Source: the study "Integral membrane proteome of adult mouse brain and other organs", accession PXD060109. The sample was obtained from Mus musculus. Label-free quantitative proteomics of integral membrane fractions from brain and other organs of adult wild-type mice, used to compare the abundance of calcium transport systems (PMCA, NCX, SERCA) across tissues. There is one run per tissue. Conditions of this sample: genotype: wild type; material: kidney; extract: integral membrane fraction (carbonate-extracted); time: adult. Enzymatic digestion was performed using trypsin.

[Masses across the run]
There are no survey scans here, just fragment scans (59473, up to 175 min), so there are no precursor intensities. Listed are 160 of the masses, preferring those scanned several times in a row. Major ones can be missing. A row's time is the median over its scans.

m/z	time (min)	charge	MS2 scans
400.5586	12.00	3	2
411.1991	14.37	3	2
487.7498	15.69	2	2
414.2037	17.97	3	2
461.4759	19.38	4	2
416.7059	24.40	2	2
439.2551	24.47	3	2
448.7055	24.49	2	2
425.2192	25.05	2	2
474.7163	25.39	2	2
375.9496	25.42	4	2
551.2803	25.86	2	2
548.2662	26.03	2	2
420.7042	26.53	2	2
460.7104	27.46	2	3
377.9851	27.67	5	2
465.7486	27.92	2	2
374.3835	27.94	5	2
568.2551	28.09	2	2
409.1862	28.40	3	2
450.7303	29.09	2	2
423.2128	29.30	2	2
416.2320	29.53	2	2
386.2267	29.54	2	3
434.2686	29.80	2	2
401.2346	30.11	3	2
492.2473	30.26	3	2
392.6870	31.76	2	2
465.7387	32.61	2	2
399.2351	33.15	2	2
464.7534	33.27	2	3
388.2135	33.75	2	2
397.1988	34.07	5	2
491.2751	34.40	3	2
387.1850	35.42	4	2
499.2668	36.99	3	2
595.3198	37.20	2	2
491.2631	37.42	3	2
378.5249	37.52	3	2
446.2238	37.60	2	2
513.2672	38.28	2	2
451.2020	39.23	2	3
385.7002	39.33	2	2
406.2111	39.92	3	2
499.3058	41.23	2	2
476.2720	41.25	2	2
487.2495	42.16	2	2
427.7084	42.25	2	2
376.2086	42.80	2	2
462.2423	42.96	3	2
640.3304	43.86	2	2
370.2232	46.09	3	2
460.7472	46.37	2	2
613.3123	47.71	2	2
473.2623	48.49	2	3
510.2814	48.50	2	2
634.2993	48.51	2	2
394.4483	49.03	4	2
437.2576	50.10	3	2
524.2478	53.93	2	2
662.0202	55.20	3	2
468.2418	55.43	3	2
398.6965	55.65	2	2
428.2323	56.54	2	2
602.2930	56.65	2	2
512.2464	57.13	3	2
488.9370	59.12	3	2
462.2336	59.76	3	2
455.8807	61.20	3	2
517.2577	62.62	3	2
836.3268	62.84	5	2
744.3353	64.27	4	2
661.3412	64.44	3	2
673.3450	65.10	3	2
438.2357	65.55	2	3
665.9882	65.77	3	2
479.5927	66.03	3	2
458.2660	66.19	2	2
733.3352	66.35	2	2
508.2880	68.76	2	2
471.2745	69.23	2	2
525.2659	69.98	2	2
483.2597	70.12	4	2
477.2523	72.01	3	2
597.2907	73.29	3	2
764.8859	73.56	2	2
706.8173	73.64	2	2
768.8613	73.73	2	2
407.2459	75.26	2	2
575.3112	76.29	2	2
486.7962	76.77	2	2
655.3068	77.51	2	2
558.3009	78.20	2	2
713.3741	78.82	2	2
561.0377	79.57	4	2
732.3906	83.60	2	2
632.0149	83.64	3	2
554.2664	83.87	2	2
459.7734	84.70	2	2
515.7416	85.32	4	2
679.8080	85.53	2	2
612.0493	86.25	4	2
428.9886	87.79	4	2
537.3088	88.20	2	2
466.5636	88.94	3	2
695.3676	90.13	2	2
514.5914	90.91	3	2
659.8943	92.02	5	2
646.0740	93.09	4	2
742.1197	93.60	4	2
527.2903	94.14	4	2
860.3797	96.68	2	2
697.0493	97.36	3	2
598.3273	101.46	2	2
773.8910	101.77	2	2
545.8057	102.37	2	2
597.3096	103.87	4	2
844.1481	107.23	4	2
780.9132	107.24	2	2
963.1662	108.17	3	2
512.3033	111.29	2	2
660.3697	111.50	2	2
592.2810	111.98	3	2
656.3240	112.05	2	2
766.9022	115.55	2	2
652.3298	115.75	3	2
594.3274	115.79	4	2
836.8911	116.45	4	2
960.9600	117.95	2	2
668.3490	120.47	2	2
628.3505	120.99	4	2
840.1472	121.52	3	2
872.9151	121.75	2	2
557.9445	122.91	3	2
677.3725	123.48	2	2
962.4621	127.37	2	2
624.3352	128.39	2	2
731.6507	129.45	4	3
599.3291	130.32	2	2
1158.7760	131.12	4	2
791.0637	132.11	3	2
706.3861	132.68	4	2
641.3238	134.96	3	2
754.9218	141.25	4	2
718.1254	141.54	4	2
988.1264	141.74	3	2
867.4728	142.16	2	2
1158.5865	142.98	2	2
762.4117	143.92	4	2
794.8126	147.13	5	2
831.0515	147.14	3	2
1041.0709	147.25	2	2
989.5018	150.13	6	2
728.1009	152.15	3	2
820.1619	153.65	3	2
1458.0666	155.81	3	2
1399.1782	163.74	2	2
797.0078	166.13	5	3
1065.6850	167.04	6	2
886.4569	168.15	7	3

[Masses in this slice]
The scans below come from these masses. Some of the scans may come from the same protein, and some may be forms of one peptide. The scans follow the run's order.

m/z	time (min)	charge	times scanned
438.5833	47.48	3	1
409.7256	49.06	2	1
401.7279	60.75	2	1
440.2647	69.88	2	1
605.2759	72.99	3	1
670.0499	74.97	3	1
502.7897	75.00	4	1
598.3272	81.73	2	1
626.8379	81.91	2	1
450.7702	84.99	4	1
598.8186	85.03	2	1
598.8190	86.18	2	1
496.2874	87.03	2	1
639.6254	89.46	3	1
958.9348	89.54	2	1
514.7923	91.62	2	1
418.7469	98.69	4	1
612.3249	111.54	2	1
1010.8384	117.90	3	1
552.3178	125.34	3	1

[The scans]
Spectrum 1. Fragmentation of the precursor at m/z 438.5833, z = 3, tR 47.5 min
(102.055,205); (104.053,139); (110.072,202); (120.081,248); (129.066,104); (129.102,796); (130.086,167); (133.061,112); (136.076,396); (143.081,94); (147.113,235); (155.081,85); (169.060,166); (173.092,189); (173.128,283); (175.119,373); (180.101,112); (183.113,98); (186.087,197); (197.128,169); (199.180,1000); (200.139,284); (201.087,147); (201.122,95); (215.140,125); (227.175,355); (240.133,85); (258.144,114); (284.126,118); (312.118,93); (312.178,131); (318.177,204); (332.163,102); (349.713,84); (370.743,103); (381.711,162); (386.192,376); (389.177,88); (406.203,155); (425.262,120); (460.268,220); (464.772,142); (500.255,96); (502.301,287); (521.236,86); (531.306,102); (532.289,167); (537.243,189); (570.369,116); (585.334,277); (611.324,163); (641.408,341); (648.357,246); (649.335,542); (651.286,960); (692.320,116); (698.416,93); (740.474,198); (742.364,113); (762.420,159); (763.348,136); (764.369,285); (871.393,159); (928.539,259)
ID: GQTVGMVAARPVK
Reliability: 0.90
Peak identities:
104.053 → imm. M
129.102 → y1-H2O
130.086 → y1-NH3
147.113 → y1
169.060 → b2-NH3
186.087 → b2
370.743 → y7^2
464.772 → y9^2
570.369 → y5
641.408 → y6
740.474 → y7
928.539 → y9
Apparently also in the isolation window: ILM[Oxidation]AINGK, 2+, precursor 438.25. Ions: b2 227.175, y3 318.177, y5 502.301, y6 649.335, y7 762.420

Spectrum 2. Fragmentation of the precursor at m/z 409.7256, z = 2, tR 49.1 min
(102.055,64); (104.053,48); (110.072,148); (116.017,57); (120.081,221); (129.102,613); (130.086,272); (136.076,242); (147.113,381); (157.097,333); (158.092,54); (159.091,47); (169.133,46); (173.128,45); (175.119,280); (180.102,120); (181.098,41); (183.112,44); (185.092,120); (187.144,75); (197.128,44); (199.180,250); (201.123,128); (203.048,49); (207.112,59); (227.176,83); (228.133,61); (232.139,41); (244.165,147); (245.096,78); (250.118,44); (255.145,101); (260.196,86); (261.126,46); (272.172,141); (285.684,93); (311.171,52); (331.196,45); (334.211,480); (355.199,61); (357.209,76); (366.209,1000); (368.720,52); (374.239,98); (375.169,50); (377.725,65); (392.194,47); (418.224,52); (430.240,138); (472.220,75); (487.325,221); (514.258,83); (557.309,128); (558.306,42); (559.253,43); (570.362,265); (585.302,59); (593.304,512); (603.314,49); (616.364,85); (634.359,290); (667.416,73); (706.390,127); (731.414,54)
ID: SPM[Oxidation]INLK
Reliability: 0.99
Peak identities:
104.053 → imm. M
129.102 → y1-H2O
130.086 → y1-NH3
147.113 → y1
157.097 → a2
185.092 → b2
244.165 → y4^2
260.196 → y2
334.211 → y6-CH4SO^2
357.209 → y3-NH3
366.209 → y6^2
374.239 → y3
375.169 → M[Oxidation]IN internal
377.725 → p-CH4SO^2
472.220 → PM[Oxidation]IN internal
487.325 → y4
559.253 → b5
570.362 → y5-CH4SO
585.302 → PM[Oxidation]INL internal
634.359 → y5
667.416 → y6-CH4SO
731.414 → y6

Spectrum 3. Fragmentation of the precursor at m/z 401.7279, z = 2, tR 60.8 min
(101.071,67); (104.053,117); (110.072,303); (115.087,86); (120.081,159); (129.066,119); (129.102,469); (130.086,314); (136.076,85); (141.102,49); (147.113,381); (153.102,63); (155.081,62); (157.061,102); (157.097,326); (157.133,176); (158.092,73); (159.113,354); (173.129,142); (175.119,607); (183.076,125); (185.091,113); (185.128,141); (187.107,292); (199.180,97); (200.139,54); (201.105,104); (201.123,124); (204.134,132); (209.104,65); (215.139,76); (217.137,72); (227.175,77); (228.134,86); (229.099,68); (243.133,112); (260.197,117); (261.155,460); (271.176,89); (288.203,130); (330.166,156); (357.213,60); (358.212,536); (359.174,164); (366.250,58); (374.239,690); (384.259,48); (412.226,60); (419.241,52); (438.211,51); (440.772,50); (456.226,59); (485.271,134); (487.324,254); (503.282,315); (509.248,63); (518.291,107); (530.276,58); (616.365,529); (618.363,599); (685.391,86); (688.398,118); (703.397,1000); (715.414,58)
Compared with scan 2, the neutral mass is about 16.00 Da lighter. Shared peaks include that scan's b2, y1, y2, y3 and y4. Shifted by that mass, divided by the ion's charge: that scan's y5 to 618.363, y6 to 715.414, y6^2 to 358.212.
ID: SPMINLK
Reliability: 0.99
Peak identities:
104.053 → imm. M
129.102 → y1-H2O
130.086 → y1-NH3
147.113 → y1
157.097 → a2
185.091 → b2
260.197 → y2
357.213 → y3-NH3
358.212 → y6^2
359.174 → MIN internal
374.239 → y3
456.226 → PMIN internal
487.324 → y4
618.363 → y5
715.414 → y6

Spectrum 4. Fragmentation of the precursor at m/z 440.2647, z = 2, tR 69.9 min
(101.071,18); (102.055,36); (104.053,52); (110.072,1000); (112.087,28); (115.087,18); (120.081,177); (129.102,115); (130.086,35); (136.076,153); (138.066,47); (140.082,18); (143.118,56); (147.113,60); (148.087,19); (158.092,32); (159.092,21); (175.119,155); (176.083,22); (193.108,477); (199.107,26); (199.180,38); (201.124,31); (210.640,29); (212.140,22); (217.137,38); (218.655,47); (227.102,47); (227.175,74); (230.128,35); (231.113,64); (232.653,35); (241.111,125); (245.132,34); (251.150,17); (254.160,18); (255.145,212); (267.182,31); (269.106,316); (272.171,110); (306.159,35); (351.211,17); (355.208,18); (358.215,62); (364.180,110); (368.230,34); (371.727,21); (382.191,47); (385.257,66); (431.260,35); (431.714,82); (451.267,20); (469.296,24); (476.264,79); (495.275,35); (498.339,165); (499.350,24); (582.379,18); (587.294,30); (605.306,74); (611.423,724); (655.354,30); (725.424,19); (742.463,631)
ID: HMLLLPR
Reliability: 0.99
Peak identities:
104.053 → imm. M
110.072 → imm. H
112.087 → imm. R-NH3
158.092 → y1-NH3
175.119 → y1
199.180 → LL-CO internal
217.137 → ML-CO internal
227.175 → LL internal
241.111 → a2
245.132 → ML internal
254.160 → y2-H2O
255.145 → y2-NH3
269.106 → b2
272.171 → y2
358.215 → MLL internal
364.180 → b3-H2O
368.230 → y3-NH3
382.191 → b3
385.257 → y3
431.260 → p-H2O^2
495.275 → b4
498.339 → y4
611.423 → y5
742.463 → y6

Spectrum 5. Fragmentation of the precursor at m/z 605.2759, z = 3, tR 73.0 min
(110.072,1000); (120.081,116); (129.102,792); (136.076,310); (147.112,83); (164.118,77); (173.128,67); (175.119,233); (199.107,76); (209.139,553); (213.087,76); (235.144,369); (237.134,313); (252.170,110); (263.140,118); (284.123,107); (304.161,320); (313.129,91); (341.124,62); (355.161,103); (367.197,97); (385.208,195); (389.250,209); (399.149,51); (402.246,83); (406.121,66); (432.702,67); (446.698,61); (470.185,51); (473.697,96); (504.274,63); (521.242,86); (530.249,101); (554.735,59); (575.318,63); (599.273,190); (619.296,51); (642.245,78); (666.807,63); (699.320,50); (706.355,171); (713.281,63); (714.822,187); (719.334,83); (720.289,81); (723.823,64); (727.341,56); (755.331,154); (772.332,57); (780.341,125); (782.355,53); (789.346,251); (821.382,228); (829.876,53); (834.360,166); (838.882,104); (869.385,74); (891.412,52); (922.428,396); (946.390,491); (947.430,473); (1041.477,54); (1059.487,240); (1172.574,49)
ID: HVMNC[Carbamidomethyl]LHTDMADITR
Reliability: 0.99
Peak identities:
110.072 → imm. H
175.119 → y1
209.139 → a2
237.134 → b2
389.250 → y3
406.121 → MNC[Carbamidomethyl] internal
446.698 → b7^2
504.274 → y4
521.242 → y9-H2O^2
530.249 → y9^2
554.735 → b9^2
575.318 → y5
599.273 → p-H2O^3
642.245 → b5
666.807 → y11^2
706.355 → y6
713.281 → b12^2
714.822 → y12-H2O^2
723.823 → y12^2
727.341 → a6
755.331 → b6
780.341 → y13-H2O^2
789.346 → y13^2
821.382 → y7
829.876 → y14-H2O^2
838.882 → y14^2
922.428 → y8
1041.477 → y9-H2O
1059.487 → y9
1172.574 → y10

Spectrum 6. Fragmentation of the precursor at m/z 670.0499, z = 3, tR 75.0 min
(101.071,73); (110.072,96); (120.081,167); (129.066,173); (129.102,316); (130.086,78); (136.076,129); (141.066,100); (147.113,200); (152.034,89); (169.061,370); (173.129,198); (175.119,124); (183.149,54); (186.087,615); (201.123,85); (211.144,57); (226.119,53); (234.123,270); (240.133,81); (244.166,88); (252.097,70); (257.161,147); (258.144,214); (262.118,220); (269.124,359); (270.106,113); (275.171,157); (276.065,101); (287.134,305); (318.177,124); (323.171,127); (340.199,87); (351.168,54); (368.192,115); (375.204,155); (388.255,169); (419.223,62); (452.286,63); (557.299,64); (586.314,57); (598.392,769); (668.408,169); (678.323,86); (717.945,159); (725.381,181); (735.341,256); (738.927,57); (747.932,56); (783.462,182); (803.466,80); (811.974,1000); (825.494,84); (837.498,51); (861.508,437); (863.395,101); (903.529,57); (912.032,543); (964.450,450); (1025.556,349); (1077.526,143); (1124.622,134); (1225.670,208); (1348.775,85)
Against scan 1, this peptide measures about 694.40 Da heavier. Recurring here: scan 1's b2 and y1. Shifted by that mass, divided by the ion's charge: scan 1's y7^2 to 717.945 (y13^2 here), y9^2 to 811.974 (y15^2 here).
ID: GQTVGMVAARPVKDPLLQK
Reliability: 0.99
Peak identities:
101.071 → imm. Q
129.102 → y1-H2O
130.086 → y1-NH3
147.113 → y1
169.061 → b2-NH3
173.129 → TV-CO internal
183.149 → PL-CO internal
186.087 → b2
201.123 → TV internal
211.144 → PL internal
257.161 → y2-H2O
258.144 → y2-NH3
269.124 → b3-H2O
270.106 → b3-NH3
275.171 → y2
287.134 → b3
368.192 → b4-H2O
388.255 → y3
452.286 → PLLQ internal
598.392 → y5
668.408 → y12^2
717.945 → y13^2
783.462 → y14^2
803.466 → y15-NH3^2
811.974 → y15^2
861.508 → y16^2
912.032 → y17^2
Apparently also in the isolation window: NFITQGPYENR, 2+, precursor 669.83. Ions: y1 175.119, b2 262.118, b3 375.204, y5 678.323, y6 735.341, y7 863.395, y8 964.450, y9 1077.526

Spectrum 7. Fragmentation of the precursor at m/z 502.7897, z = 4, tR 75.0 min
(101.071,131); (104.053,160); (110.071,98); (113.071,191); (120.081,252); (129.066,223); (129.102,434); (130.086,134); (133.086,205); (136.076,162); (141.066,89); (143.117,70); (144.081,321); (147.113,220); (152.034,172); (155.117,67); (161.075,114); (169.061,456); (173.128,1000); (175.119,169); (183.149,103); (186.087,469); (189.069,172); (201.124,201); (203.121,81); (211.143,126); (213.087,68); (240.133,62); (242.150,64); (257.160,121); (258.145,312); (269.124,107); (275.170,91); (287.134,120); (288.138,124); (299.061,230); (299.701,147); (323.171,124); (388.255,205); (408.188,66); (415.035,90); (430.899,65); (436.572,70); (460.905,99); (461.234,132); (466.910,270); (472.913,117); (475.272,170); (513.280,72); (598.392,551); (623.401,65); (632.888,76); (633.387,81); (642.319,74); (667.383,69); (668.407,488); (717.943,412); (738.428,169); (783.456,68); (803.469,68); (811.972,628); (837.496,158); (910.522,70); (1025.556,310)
The same neutral mass as scan 6, at another charge and at about the same time. The peaks in common include scan 6's y1, y2, y3, y5, y12^2, y13^2, y14^2 and y15^2.
ID: GQTVGMVAARPVKDPLLQK
Reliability: 0.99
Peak identities:
101.071 → imm. Q
104.053 → imm. M
129.102 → y1-H2O
130.086 → y1-NH3
147.113 → y1
169.061 → b2-NH3
186.087 → b2
242.150 → VAA internal
257.160 → y2-H2O
258.145 → y2-NH3
269.124 → b3-H2O
275.170 → y2
287.134 → b3
288.138 → VGM internal
299.701 → y5^2
388.255 → y3
598.392 → y5
632.888 → y11^2
633.387 → y11^2+i
668.407 → y12^2
717.943 → y13^2
783.456 → y14^2
811.972 → y15^2

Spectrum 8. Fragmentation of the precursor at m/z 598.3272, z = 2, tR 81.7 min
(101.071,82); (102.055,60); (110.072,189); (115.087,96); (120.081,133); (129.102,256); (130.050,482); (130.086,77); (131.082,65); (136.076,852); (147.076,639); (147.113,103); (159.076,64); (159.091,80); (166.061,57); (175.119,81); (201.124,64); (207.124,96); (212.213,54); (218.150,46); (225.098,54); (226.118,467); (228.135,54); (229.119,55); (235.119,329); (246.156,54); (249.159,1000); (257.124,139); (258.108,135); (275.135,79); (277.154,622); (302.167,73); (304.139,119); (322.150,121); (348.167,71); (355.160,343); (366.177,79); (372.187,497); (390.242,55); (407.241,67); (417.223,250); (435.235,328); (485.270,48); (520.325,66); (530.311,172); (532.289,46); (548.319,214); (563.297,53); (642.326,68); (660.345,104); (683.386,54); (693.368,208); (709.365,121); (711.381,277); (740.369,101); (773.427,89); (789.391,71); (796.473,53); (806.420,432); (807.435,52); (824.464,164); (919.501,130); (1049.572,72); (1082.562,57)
ID: IYLPHSLPQQ
Reliability: 0.99
Peak identities:
101.071 → imm. Q
110.072 → imm. H
130.050 → y1-NH3
136.076 → imm. Y
147.076 → y1
201.124 → SL internal
207.124 → PH-CO internal
225.098 → HS internal
226.118 → PQ internal
235.119 → PH internal
249.159 → a2
257.124 → y2-H2O
258.108 → y2-NH3
275.135 → y2
277.154 → b2
304.139 → PHS-H2O internal
322.150 → PHS internal
355.160 → y3-NH3
372.187 → y3
390.242 → b3
435.235 → LPHS internal
485.270 → y4
532.289 → PHSLP internal
660.345 → PHSLPQ internal
683.386 → a6
693.368 → b6-H2O
709.365 → y6
711.381 → b6
789.391 → y7-NH3
796.473 → a7
806.420 → y7
824.464 → b7
919.501 → y8
1049.572 → b9
1082.562 → y9

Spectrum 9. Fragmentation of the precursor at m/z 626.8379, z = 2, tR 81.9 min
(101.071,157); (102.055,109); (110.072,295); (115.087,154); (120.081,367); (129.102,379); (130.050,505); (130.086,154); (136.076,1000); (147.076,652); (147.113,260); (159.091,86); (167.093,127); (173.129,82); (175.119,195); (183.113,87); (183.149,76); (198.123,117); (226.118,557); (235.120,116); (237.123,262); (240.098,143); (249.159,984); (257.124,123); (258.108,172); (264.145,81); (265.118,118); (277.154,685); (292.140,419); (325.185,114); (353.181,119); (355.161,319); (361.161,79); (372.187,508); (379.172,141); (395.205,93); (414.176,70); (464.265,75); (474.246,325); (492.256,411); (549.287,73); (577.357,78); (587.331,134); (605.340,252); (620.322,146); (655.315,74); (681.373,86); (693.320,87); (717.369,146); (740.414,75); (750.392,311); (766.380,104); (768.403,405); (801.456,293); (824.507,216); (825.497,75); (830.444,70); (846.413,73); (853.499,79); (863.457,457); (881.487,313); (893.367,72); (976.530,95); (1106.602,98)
Relative to scan 8, this peptide measures about 57.02 Da heavier. The peaks in common include scan 8's b2, y1 and y3. Moved by the same mass: scan 8's b6 to 768.403, b7 to 881.487, b9 to 1106.602, y6 to 766.380.
ID: IYLPH[Carbamidomethyl]SLPQQ
Reliability: 0.90
Peak identities:
101.071 → imm. Q
110.072 → imm. H
130.050 → y1-NH3
136.076 → imm. Y
147.076 → y1
198.123 → PQ-CO internal
226.118 → PQ internal
249.159 → a2
257.124 → y2-H2O
258.108 → y2-NH3
264.145 → PH[Carbamidomethyl]-CO internal
277.154 → b2
292.140 → PH[Carbamidomethyl] internal
355.161 → y3-NH3
361.161 → PH[Carbamidomethyl]S-H2O internal
372.187 → y3
379.172 → PH[Carbamidomethyl]S internal
395.205 → H[Carbamidomethyl]SL internal
492.256 → LPH[Carbamidomethyl]S internal
681.373 → b5
717.369 → PH[Carbamidomethyl]SLPQ internal
750.392 → b6-H2O
766.380 → y6
768.403 → b6
846.413 → y7-NH3
881.487 → b7
1106.602 → b9

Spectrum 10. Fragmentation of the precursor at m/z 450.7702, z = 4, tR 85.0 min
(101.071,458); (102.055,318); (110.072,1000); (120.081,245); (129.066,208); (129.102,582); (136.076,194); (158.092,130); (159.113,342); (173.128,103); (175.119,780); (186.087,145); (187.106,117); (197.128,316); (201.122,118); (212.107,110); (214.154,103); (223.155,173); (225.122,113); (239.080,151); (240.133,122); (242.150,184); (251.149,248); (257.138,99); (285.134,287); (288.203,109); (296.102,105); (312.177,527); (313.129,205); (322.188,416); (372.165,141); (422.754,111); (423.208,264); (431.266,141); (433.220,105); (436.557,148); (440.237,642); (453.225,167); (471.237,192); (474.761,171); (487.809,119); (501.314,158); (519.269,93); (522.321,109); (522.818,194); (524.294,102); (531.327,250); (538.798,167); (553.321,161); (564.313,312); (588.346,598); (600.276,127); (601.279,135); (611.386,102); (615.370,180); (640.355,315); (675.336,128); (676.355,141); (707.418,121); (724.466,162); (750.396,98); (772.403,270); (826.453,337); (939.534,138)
ID: KQLQLLHLSVSLQHR
Reliability: 0.99
Peak identities:
101.071 → imm. Q
110.072 → imm. H
120.081 → b2-H2O^2
158.092 → y1-NH3
159.113 → SV-CO internal
173.128 → LS-CO internal
175.119 → y1
187.106 → SV internal
201.122 → LS internal
212.107 → y3-NH3^2
214.154 → QL-CO internal
223.155 → LH-CO internal
240.133 → b2-NH3
242.150 → QL internal
251.149 → LH internal
312.177 → y2
422.754 → b7-NH3^2
423.208 → y3-NH3
431.266 → b7^2
440.237 → y3
487.809 → b8^2
522.321 → b9-H2O^2
522.818 → b9-NH3^2
531.327 → b9^2
538.798 → y9^2
553.321 → y4
611.386 → b5
615.370 → b11-H2O^2
640.355 → y5
724.466 → b6
826.453 → y7
939.534 → y8
Apparently also in the isolation window: HFSVEGQLEFR, 3+, precursor 450.23. Ions: b2 285.134, y2 322.188, b3 372.165, b4 471.237, y4 564.313, b5 600.276

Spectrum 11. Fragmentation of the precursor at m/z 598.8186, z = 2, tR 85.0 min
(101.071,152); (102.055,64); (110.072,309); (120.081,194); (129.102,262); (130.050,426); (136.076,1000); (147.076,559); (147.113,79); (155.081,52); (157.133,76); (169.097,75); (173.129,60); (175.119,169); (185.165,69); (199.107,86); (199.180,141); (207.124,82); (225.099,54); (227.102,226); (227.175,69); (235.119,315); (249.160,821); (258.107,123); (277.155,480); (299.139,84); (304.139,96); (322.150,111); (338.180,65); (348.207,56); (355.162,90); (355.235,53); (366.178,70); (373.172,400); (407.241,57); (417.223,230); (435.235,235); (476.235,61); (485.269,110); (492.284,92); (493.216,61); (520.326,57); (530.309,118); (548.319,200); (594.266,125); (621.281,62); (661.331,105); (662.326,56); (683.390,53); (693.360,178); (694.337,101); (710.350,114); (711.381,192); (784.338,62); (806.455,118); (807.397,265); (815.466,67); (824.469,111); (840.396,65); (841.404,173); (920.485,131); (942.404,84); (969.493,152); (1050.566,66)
Against scan 8, the neutral mass is about 0.98 Da heavier. Recurring here: scan 8's b2, b6, b7 and y1. Moved by the same mass: that scan's b9 to 1050.566, y3 to 373.172, y6 to 710.350, y7 to 807.397, y8 to 920.485.
ID: IYLPHSLPQ[Deamidated]Q
Reliability: 0.98
Peak identities:
101.071 → imm. Q
110.072 → imm. H
130.050 → y1-NH3
136.076 → imm. Y
147.076 → y1
199.107 → PQ[Deamidated]-CO internal
207.124 → PH-CO internal
225.099 → HS internal
227.102 → PQ[Deamidated] internal
235.119 → PH internal
249.160 → a2
258.107 → y2-H2O
277.155 → b2
304.139 → PHS-H2O internal
322.150 → PHS internal
338.180 → HSL internal
355.162 → y3-H2O
373.172 → y3
435.235 → LPHS internal
661.331 → PHSLPQ[Deamidated] internal
683.390 → a6
710.350 → y6
711.381 → b6
806.455 → b7-H2O
807.397 → y7
824.469 → b7
920.485 → y8
1050.566 → b9

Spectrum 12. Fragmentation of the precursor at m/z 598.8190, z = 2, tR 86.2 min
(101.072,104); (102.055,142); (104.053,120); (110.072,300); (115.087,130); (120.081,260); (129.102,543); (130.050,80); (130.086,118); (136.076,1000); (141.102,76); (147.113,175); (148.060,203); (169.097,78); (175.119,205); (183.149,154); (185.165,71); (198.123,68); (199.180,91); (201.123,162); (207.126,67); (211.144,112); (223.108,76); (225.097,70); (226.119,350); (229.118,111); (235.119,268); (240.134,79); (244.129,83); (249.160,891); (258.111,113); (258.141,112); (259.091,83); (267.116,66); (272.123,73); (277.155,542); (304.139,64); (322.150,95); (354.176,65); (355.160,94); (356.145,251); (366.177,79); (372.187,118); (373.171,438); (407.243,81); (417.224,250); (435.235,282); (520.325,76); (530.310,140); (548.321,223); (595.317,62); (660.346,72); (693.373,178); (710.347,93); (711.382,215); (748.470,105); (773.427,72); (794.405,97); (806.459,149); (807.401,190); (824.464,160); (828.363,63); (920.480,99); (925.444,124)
The same precursor as scan 11. A modification may sit on another residue here, which would move the fragments between the two sites. Shared peaks include that scan's b2, b6, b7, y3, y6, y7 and y8.
ID: IYLPHSLPQQ[Deamidated]
Reliability: 0.98
Peak identities:
101.072 → imm. Q
110.072 → imm. H
130.050 → y1-H2O
136.076 → imm. Y
148.060 → y1
183.149 → LP-CO internal
198.123 → PQ-CO internal
201.123 → SL internal
207.126 → PH-CO internal
211.144 → LP internal
225.097 → HS internal
226.119 → PQ internal
235.119 → PH internal
249.160 → a2
259.091 → y2-NH3
277.155 → b2
304.139 → PHS-H2O internal
322.150 → PHS internal
355.160 → y3-H2O
356.145 → y3-NH3
373.171 → y3
435.235 → LPHS internal
660.346 → PHSLPQ internal
693.373 → b6-H2O
710.347 → y6
711.382 → b6
806.459 → b7-H2O
807.401 → y7
824.464 → b7
920.480 → y8

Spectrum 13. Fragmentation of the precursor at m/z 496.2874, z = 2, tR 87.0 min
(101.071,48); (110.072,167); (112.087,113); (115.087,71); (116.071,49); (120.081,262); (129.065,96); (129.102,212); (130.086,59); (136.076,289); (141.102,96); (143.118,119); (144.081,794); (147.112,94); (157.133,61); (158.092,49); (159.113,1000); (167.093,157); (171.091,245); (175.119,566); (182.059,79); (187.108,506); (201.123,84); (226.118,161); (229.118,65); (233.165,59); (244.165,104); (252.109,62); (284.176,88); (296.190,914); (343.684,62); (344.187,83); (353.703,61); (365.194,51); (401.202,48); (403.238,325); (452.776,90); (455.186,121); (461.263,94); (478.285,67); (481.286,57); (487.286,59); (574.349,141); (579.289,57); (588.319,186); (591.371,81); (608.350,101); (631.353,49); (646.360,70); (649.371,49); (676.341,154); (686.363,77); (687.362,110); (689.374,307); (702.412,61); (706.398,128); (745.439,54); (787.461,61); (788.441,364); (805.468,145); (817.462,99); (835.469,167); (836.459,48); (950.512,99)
ID: SVVDLFRR
Reliability: 0.99
Peak identities:
112.087 → imm. R-NH3
120.081 → imm. F
158.092 → y1-NH3
159.113 → a2
175.119 → y1
187.108 → b2
201.123 → DL-CO internal
229.118 → DL internal
296.190 → y4^2
353.703 → y5^2
401.202 → b4
403.238 → y6^2
452.776 → y7^2
461.263 → y3-NH3
478.285 → y3
487.286 → p-H2O^2
574.349 → y4-NH3
591.371 → y4
689.374 → y5-NH3
706.398 → y5
787.461 → y6-H2O
788.441 → y6-NH3
805.468 → y6
817.462 → b7

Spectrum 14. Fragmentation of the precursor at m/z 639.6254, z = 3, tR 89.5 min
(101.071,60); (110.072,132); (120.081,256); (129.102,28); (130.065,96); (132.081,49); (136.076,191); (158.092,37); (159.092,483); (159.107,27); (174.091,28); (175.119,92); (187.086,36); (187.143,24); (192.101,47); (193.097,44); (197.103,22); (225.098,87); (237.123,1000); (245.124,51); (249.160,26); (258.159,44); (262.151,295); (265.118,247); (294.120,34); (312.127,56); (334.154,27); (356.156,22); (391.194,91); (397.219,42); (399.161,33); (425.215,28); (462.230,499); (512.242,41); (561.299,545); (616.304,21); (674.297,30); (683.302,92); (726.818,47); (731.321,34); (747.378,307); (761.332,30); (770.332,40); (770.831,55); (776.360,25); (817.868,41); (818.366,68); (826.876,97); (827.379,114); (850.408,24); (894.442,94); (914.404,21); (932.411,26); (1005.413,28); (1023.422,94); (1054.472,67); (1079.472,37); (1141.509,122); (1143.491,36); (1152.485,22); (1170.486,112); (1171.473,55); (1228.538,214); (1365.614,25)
ID: TYLSSHSSC[Carbamidomethyl]FWVAESR
Reliability: 0.99
Peak identities:
110.072 → imm. H
120.081 → imm. F
136.076 → imm. Y
158.092 → y1-NH3
159.092 → imm. W
175.119 → y1
197.103 → SH-CO internal
225.098 → SH internal
237.123 → a2
245.124 → y2-NH3
262.151 → y2
265.118 → b2
294.120 → SSH-H2O internal
312.127 → SSH internal
334.154 → FW internal
391.194 → y3
399.161 → SSHS internal
425.215 → LSSH internal
462.230 → y4
561.299 → y5
674.297 → y11-H2O^2
683.302 → y11^2
726.818 → y12^2
747.378 → y6
761.332 → y13-H2O^2
770.332 → y13^2
770.831 → y13^2+i
776.360 → b7
817.868 → y14-H2O^2
818.366 → y14-NH3^2
826.876 → y14^2
827.379 → y14^2+i
894.442 → y7
1005.413 → b9-H2O
1023.422 → b9
1054.472 → y8
1141.509 → y9
1152.485 → b10-H2O
1170.486 → b10
1228.538 → y10

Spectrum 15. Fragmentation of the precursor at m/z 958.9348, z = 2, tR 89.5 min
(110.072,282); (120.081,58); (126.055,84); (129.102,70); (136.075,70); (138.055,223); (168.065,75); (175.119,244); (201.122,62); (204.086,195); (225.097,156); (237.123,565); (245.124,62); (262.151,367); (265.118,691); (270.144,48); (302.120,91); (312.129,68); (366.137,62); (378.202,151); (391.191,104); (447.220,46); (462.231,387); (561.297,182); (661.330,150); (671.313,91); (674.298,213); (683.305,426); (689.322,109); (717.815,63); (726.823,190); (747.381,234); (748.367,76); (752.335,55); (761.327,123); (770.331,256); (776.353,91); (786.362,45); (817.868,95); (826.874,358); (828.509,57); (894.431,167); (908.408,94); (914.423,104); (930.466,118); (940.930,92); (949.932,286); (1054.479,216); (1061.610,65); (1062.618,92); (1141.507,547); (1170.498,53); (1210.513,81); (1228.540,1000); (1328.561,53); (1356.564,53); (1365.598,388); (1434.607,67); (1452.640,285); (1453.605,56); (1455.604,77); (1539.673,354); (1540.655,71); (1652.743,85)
The same neutral mass as scan 14, in a different charge state and at about the same time. Recurring here: that scan's y7, y8, y9, y10, y11^2, y12^2, y13^2 and y14^2.
ID: TYLSSHSSC[Carbamidomethyl]FWVAESR
Reliability: 0.99
Peak identities:
110.072 → imm. H
120.081 → imm. F
136.075 → imm. Y
175.119 → y1
201.122 → LS internal
225.097 → SH internal
237.123 → a2
245.124 → y2-NH3
262.151 → y2
265.118 → b2
312.129 → SSH internal
378.202 → b3
391.191 → y3
447.220 → b4-H2O
462.231 → y4
561.297 → y5
661.330 → a6
671.313 → b6-H2O
674.298 → y11-H2O^2
683.305 → y11^2
689.322 → b6
717.815 → y12-H2O^2
726.823 → y12^2
747.381 → y6
748.367 → a7
761.327 → y13-H2O^2
770.331 → y13^2
776.353 → b7
817.868 → y14-H2O^2
826.874 → y14^2
894.431 → y7
908.408 → y15^2
949.932 → p-H2O^2
1054.479 → y8
1141.507 → y9
1170.498 → b10
1210.513 → y10-H2O
1228.540 → y10
1356.564 → b11
1365.598 → y11
1434.607 → y12-H2O
1452.640 → y12
1539.673 → y13
1652.743 → y14

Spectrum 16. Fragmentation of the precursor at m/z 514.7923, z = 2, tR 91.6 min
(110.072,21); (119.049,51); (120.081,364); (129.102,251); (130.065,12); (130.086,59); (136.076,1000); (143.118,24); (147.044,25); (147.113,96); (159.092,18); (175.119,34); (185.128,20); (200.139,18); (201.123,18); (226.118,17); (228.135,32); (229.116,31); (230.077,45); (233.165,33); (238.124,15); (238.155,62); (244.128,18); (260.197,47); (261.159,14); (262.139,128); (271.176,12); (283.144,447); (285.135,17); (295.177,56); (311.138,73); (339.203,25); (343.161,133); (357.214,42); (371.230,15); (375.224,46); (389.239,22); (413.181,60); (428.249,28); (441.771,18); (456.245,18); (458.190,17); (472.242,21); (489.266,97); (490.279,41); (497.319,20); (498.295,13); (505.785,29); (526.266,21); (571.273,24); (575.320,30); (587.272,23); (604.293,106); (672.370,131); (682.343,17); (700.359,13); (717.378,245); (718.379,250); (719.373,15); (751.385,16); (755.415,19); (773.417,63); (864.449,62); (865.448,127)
ID: [Formyl]-VKTPWELK
Reliability: 0.80
Other possibilities: VK[Formyl]TPWELK, 0.10
The doubt is over which residue is modified.
Peak identities, assuming the first:
129.102 → y1-H2O
130.086 → y1-NH3
147.113 → y1
159.092 → imm. W
238.155 → b2-H2O
260.197 → y2
339.203 → b3-H2O
357.214 → b3
371.230 → y3-H2O
389.239 → y3
505.785 → p-H2O^2
575.320 → y4
672.370 → y5
751.385 → b6-H2O
755.415 → y6-H2O
773.417 → y6
865.448 → b7-NH3

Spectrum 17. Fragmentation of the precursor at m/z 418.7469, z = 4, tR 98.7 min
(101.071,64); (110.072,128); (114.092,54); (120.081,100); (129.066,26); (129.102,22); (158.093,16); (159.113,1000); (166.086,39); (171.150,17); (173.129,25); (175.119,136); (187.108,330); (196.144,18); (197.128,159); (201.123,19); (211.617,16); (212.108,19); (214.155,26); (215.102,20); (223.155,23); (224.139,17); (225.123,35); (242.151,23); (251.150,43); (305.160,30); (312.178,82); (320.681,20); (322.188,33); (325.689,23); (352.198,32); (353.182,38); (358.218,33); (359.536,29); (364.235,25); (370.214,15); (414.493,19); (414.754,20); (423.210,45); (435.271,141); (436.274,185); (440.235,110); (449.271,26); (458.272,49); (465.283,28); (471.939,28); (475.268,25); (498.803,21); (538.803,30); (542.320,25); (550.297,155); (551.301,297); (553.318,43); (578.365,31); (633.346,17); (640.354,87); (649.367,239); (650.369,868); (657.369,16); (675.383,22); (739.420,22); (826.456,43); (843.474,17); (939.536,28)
Relative to scan 10, this peptide measures about 128.09 Da lighter. The peaks in common include scan 10's y1, y2, y3, y4, y5, y7, y8 and y9^2.
ID: QLQLLHLSVSLQHR
Reliability: 0.99
Peak identities:
101.071 → a1
110.072 → imm. H
158.093 → y1-NH3
175.119 → y1
212.108 → y3-NH3^2
214.155 → a2
224.139 → b2-H2O
225.123 → b2-NH3
242.151 → b2
312.178 → y2
320.681 → y5^2
352.198 → b3-H2O
353.182 → b3-NH3
358.218 → b6-H2O^2
359.536 → y9^3
364.235 → LLH internal
414.493 → p-NH3^4
414.754 → b7-H2O^2
423.210 → y3-NH3
440.235 → y3
458.272 → b8-H2O^2
465.283 → b4-H2O
538.803 → y9^2
553.318 → y4
578.365 → b5-H2O
640.354 → y5
739.420 → y6
826.456 → y7
939.536 → y8

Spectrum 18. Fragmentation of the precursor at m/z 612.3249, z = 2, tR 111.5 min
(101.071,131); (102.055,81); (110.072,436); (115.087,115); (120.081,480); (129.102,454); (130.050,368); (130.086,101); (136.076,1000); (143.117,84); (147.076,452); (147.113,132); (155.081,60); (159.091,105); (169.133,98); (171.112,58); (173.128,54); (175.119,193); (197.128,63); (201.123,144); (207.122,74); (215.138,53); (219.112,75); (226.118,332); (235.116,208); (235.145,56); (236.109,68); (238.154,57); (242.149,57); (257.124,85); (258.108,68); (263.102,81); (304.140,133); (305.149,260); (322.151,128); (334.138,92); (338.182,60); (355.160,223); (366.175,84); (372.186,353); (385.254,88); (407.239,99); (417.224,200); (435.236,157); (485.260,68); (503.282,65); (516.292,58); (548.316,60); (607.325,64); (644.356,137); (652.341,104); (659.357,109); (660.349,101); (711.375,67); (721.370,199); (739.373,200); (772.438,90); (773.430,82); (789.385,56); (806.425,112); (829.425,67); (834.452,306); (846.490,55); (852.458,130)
Compared with scan 8, the neutral mass is about 28.00 Da heavier. Recurring here: that scan's y1, y3 and y7. Shifted by that mass: that scan's b2 to 305.149, b6 to 739.373, b7 to 852.458.
ID: [Formyl]-IYLPHSLPQQ
Reliability: 0.85
Other possibilities: something unlisted, 0.15
Peak identities:
101.071 → imm. Q
110.072 → imm. H
130.050 → y1-NH3
136.076 → imm. Y
147.076 → y1
173.128 → SL-CO internal
201.123 → SL internal
207.122 → PH-CO internal
226.118 → PQ internal
235.116 → PH internal
257.124 → y2-H2O
258.108 → y2-NH3
304.140 → PHS-H2O internal
305.149 → b2
322.151 → PHS internal
338.182 → HSL internal
355.160 → y3-NH3
372.186 → y3
435.236 → LPHS internal
652.341 → b5
711.375 → a6
721.370 → b6-H2O
739.373 → b6
789.385 → y7-NH3
806.425 → y7
834.452 → b7-H2O
852.458 → b7

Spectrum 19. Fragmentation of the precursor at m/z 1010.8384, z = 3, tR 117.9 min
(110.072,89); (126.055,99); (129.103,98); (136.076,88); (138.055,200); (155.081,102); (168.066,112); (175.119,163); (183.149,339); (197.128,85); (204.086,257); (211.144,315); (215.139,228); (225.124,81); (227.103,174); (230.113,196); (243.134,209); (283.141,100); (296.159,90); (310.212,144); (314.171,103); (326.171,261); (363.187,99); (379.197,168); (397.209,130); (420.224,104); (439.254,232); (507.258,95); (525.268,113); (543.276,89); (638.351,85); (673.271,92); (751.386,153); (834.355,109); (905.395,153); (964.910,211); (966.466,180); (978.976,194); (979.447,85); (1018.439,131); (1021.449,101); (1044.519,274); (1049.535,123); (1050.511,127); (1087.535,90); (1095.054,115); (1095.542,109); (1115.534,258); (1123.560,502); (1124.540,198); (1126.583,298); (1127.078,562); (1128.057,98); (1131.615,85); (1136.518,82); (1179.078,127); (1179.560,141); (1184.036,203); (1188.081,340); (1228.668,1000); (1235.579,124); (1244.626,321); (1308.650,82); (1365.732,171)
ID: ELATQLEGTGVTC[Carbamidomethyl]YAAHPGPVNSELFLR
Reliability: 0.99
Peak identities:
110.072 → imm. H
136.076 → imm. Y
155.081 → PG internal
175.119 → y1
197.128 → PV internal
215.139 → a2
225.124 → b2-H2O
230.113 → TQ internal
243.134 → b2
296.159 → b3-H2O
314.171 → b3
397.209 → b4-H2O
525.268 → b5-H2O
543.276 → b5
638.351 → b6-H2O
966.466 → y17^2
978.976 → b19^2
1044.519 → y19^2
1095.054 → y20^2
1123.560 → y21^2
1131.615 → y10
1179.078 → y22-H2O^2
1179.560 → y22-NH3^2
1188.081 → y22^2
1228.668 → y11
1244.626 → y23^2
1308.650 → y24^2
1365.732 → y12

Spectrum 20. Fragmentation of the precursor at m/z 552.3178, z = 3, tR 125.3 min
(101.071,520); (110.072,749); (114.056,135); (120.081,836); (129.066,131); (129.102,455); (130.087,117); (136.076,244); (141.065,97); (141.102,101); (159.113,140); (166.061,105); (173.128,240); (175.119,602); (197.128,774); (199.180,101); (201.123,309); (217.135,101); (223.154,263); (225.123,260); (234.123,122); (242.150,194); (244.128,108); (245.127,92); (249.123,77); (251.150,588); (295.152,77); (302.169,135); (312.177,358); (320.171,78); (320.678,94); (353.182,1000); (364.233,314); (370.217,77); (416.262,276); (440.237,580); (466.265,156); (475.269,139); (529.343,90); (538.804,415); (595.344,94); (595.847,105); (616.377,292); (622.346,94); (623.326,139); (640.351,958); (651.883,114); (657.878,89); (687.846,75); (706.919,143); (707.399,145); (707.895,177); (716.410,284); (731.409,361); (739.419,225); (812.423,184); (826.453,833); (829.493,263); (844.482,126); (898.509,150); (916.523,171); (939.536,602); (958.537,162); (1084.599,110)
Against scan 17, the neutral mass is about 17.03 Da lighter. Recurring here: that scan's y2, y3, y5, y5^2, y6, y7, y8 and y9^2. Shifted by that mass: that scan's b2 to 225.123.
ID: [Gln->pyro-Glu]-QLQLLHLSVSLQHR
Reliability: 0.99
Peak identities:
101.071 → imm. Q
110.072 → imm. H
173.128 → LS-CO internal
175.119 → y1
197.128 → a2
201.123 → LS internal
223.154 → LH-CO internal
225.123 → b2
242.150 → LQ internal
251.150 → LH internal
295.152 → y2-NH3
312.177 → y2
320.678 → y5^2
353.182 → b3
364.233 → LLH internal
370.217 → y6^2
440.237 → y3
466.265 → b4
538.804 → y9^2
595.344 → y10^2
595.847 → y10^2+i
622.346 → y5-H2O
623.326 → y5-NH3
640.351 → y5
651.883 → y11^2
707.399 → y12-NH3^2
707.895 → y12-NH3^2+i
716.410 → b6
739.419 → y6
826.453 → y7
829.493 → b7
898.509 → b8-H2O
916.523 → b8
939.536 → y8

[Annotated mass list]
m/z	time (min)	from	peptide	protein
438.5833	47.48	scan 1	GQTVGMVAARPVK	Nat8f3 (or a close relative)
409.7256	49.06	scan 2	SPM[Oxidation]INLK	Nat8f3 (or a close relative)
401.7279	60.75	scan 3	SPMINLK	Nat8f3 (or a close relative)
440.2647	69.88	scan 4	HMLLLPR	Nat8f3 (or a close relative)
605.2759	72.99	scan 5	HVMNC[Carbamidomethyl]LHTDMADITR	Nat8f3 (or a close relative)
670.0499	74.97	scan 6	GQTVGMVAARPVKDPLLQK	Nat8f3 (or a close relative)
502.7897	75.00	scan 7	GQTVGMVAARPVKDPLLQK	Nat8f3 (or a close relative)
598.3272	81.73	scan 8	IYLPHSLPQQ	Mtatp8
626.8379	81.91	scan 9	IYLPH[Carbamidomethyl]SLPQQ	Mtatp8
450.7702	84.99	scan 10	KQLQLLHLSVSLQHR	Nat8f3 (or a close relative)
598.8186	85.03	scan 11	IYLPHSLPQ[Deamidated]Q	Mtatp8
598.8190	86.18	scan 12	IYLPHSLPQQ[Deamidated]	Mtatp8
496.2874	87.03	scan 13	SVVDLFRR	Nat8f3 (or a close relative)
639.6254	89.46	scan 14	TYLSSHSSC[Carbamidomethyl]FWVAESR	Nat8f3
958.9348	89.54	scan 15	TYLSSHSSC[Carbamidomethyl]FWVAESR	Nat8f3
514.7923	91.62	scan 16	[Formyl]-VKTPWELK (site uncertain)	Mtatp8
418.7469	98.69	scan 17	QLQLLHLSVSLQHR	Nat8f3 (or a close relative)
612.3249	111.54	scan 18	[Formyl]-IYLPHSLPQQ	Mtatp8
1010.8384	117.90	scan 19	ELATQLEGTGVTC[Carbamidomethyl]YAAHPGPVNSELFLR	Dhrs13
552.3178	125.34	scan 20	[Gln->pyro-Glu]-QLQLLHLSVSLQHR	Nat8f3 (or a close relative)

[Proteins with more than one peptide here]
- Scans 1, 2, 3, 4, 5, 6, 7, 10, 13, 14, 15, 17 and 20: 9 peptides of N-acetyltransferase family 8 member 3 (Nat8f3, Q9JIY8). These scans cover residues 16-23, 35-41, 85-149 and 210-216 of its 226 residues. 8 of the peptides could also come from a close relative.
- Scans 8, 9, 11, 12, 16 and 18: 2 peptides of ATP synthase F(0) complex subunit 8 (Mtatp8, P03930). These scans cover residues 47-54 and 58-67 of its 67 residues.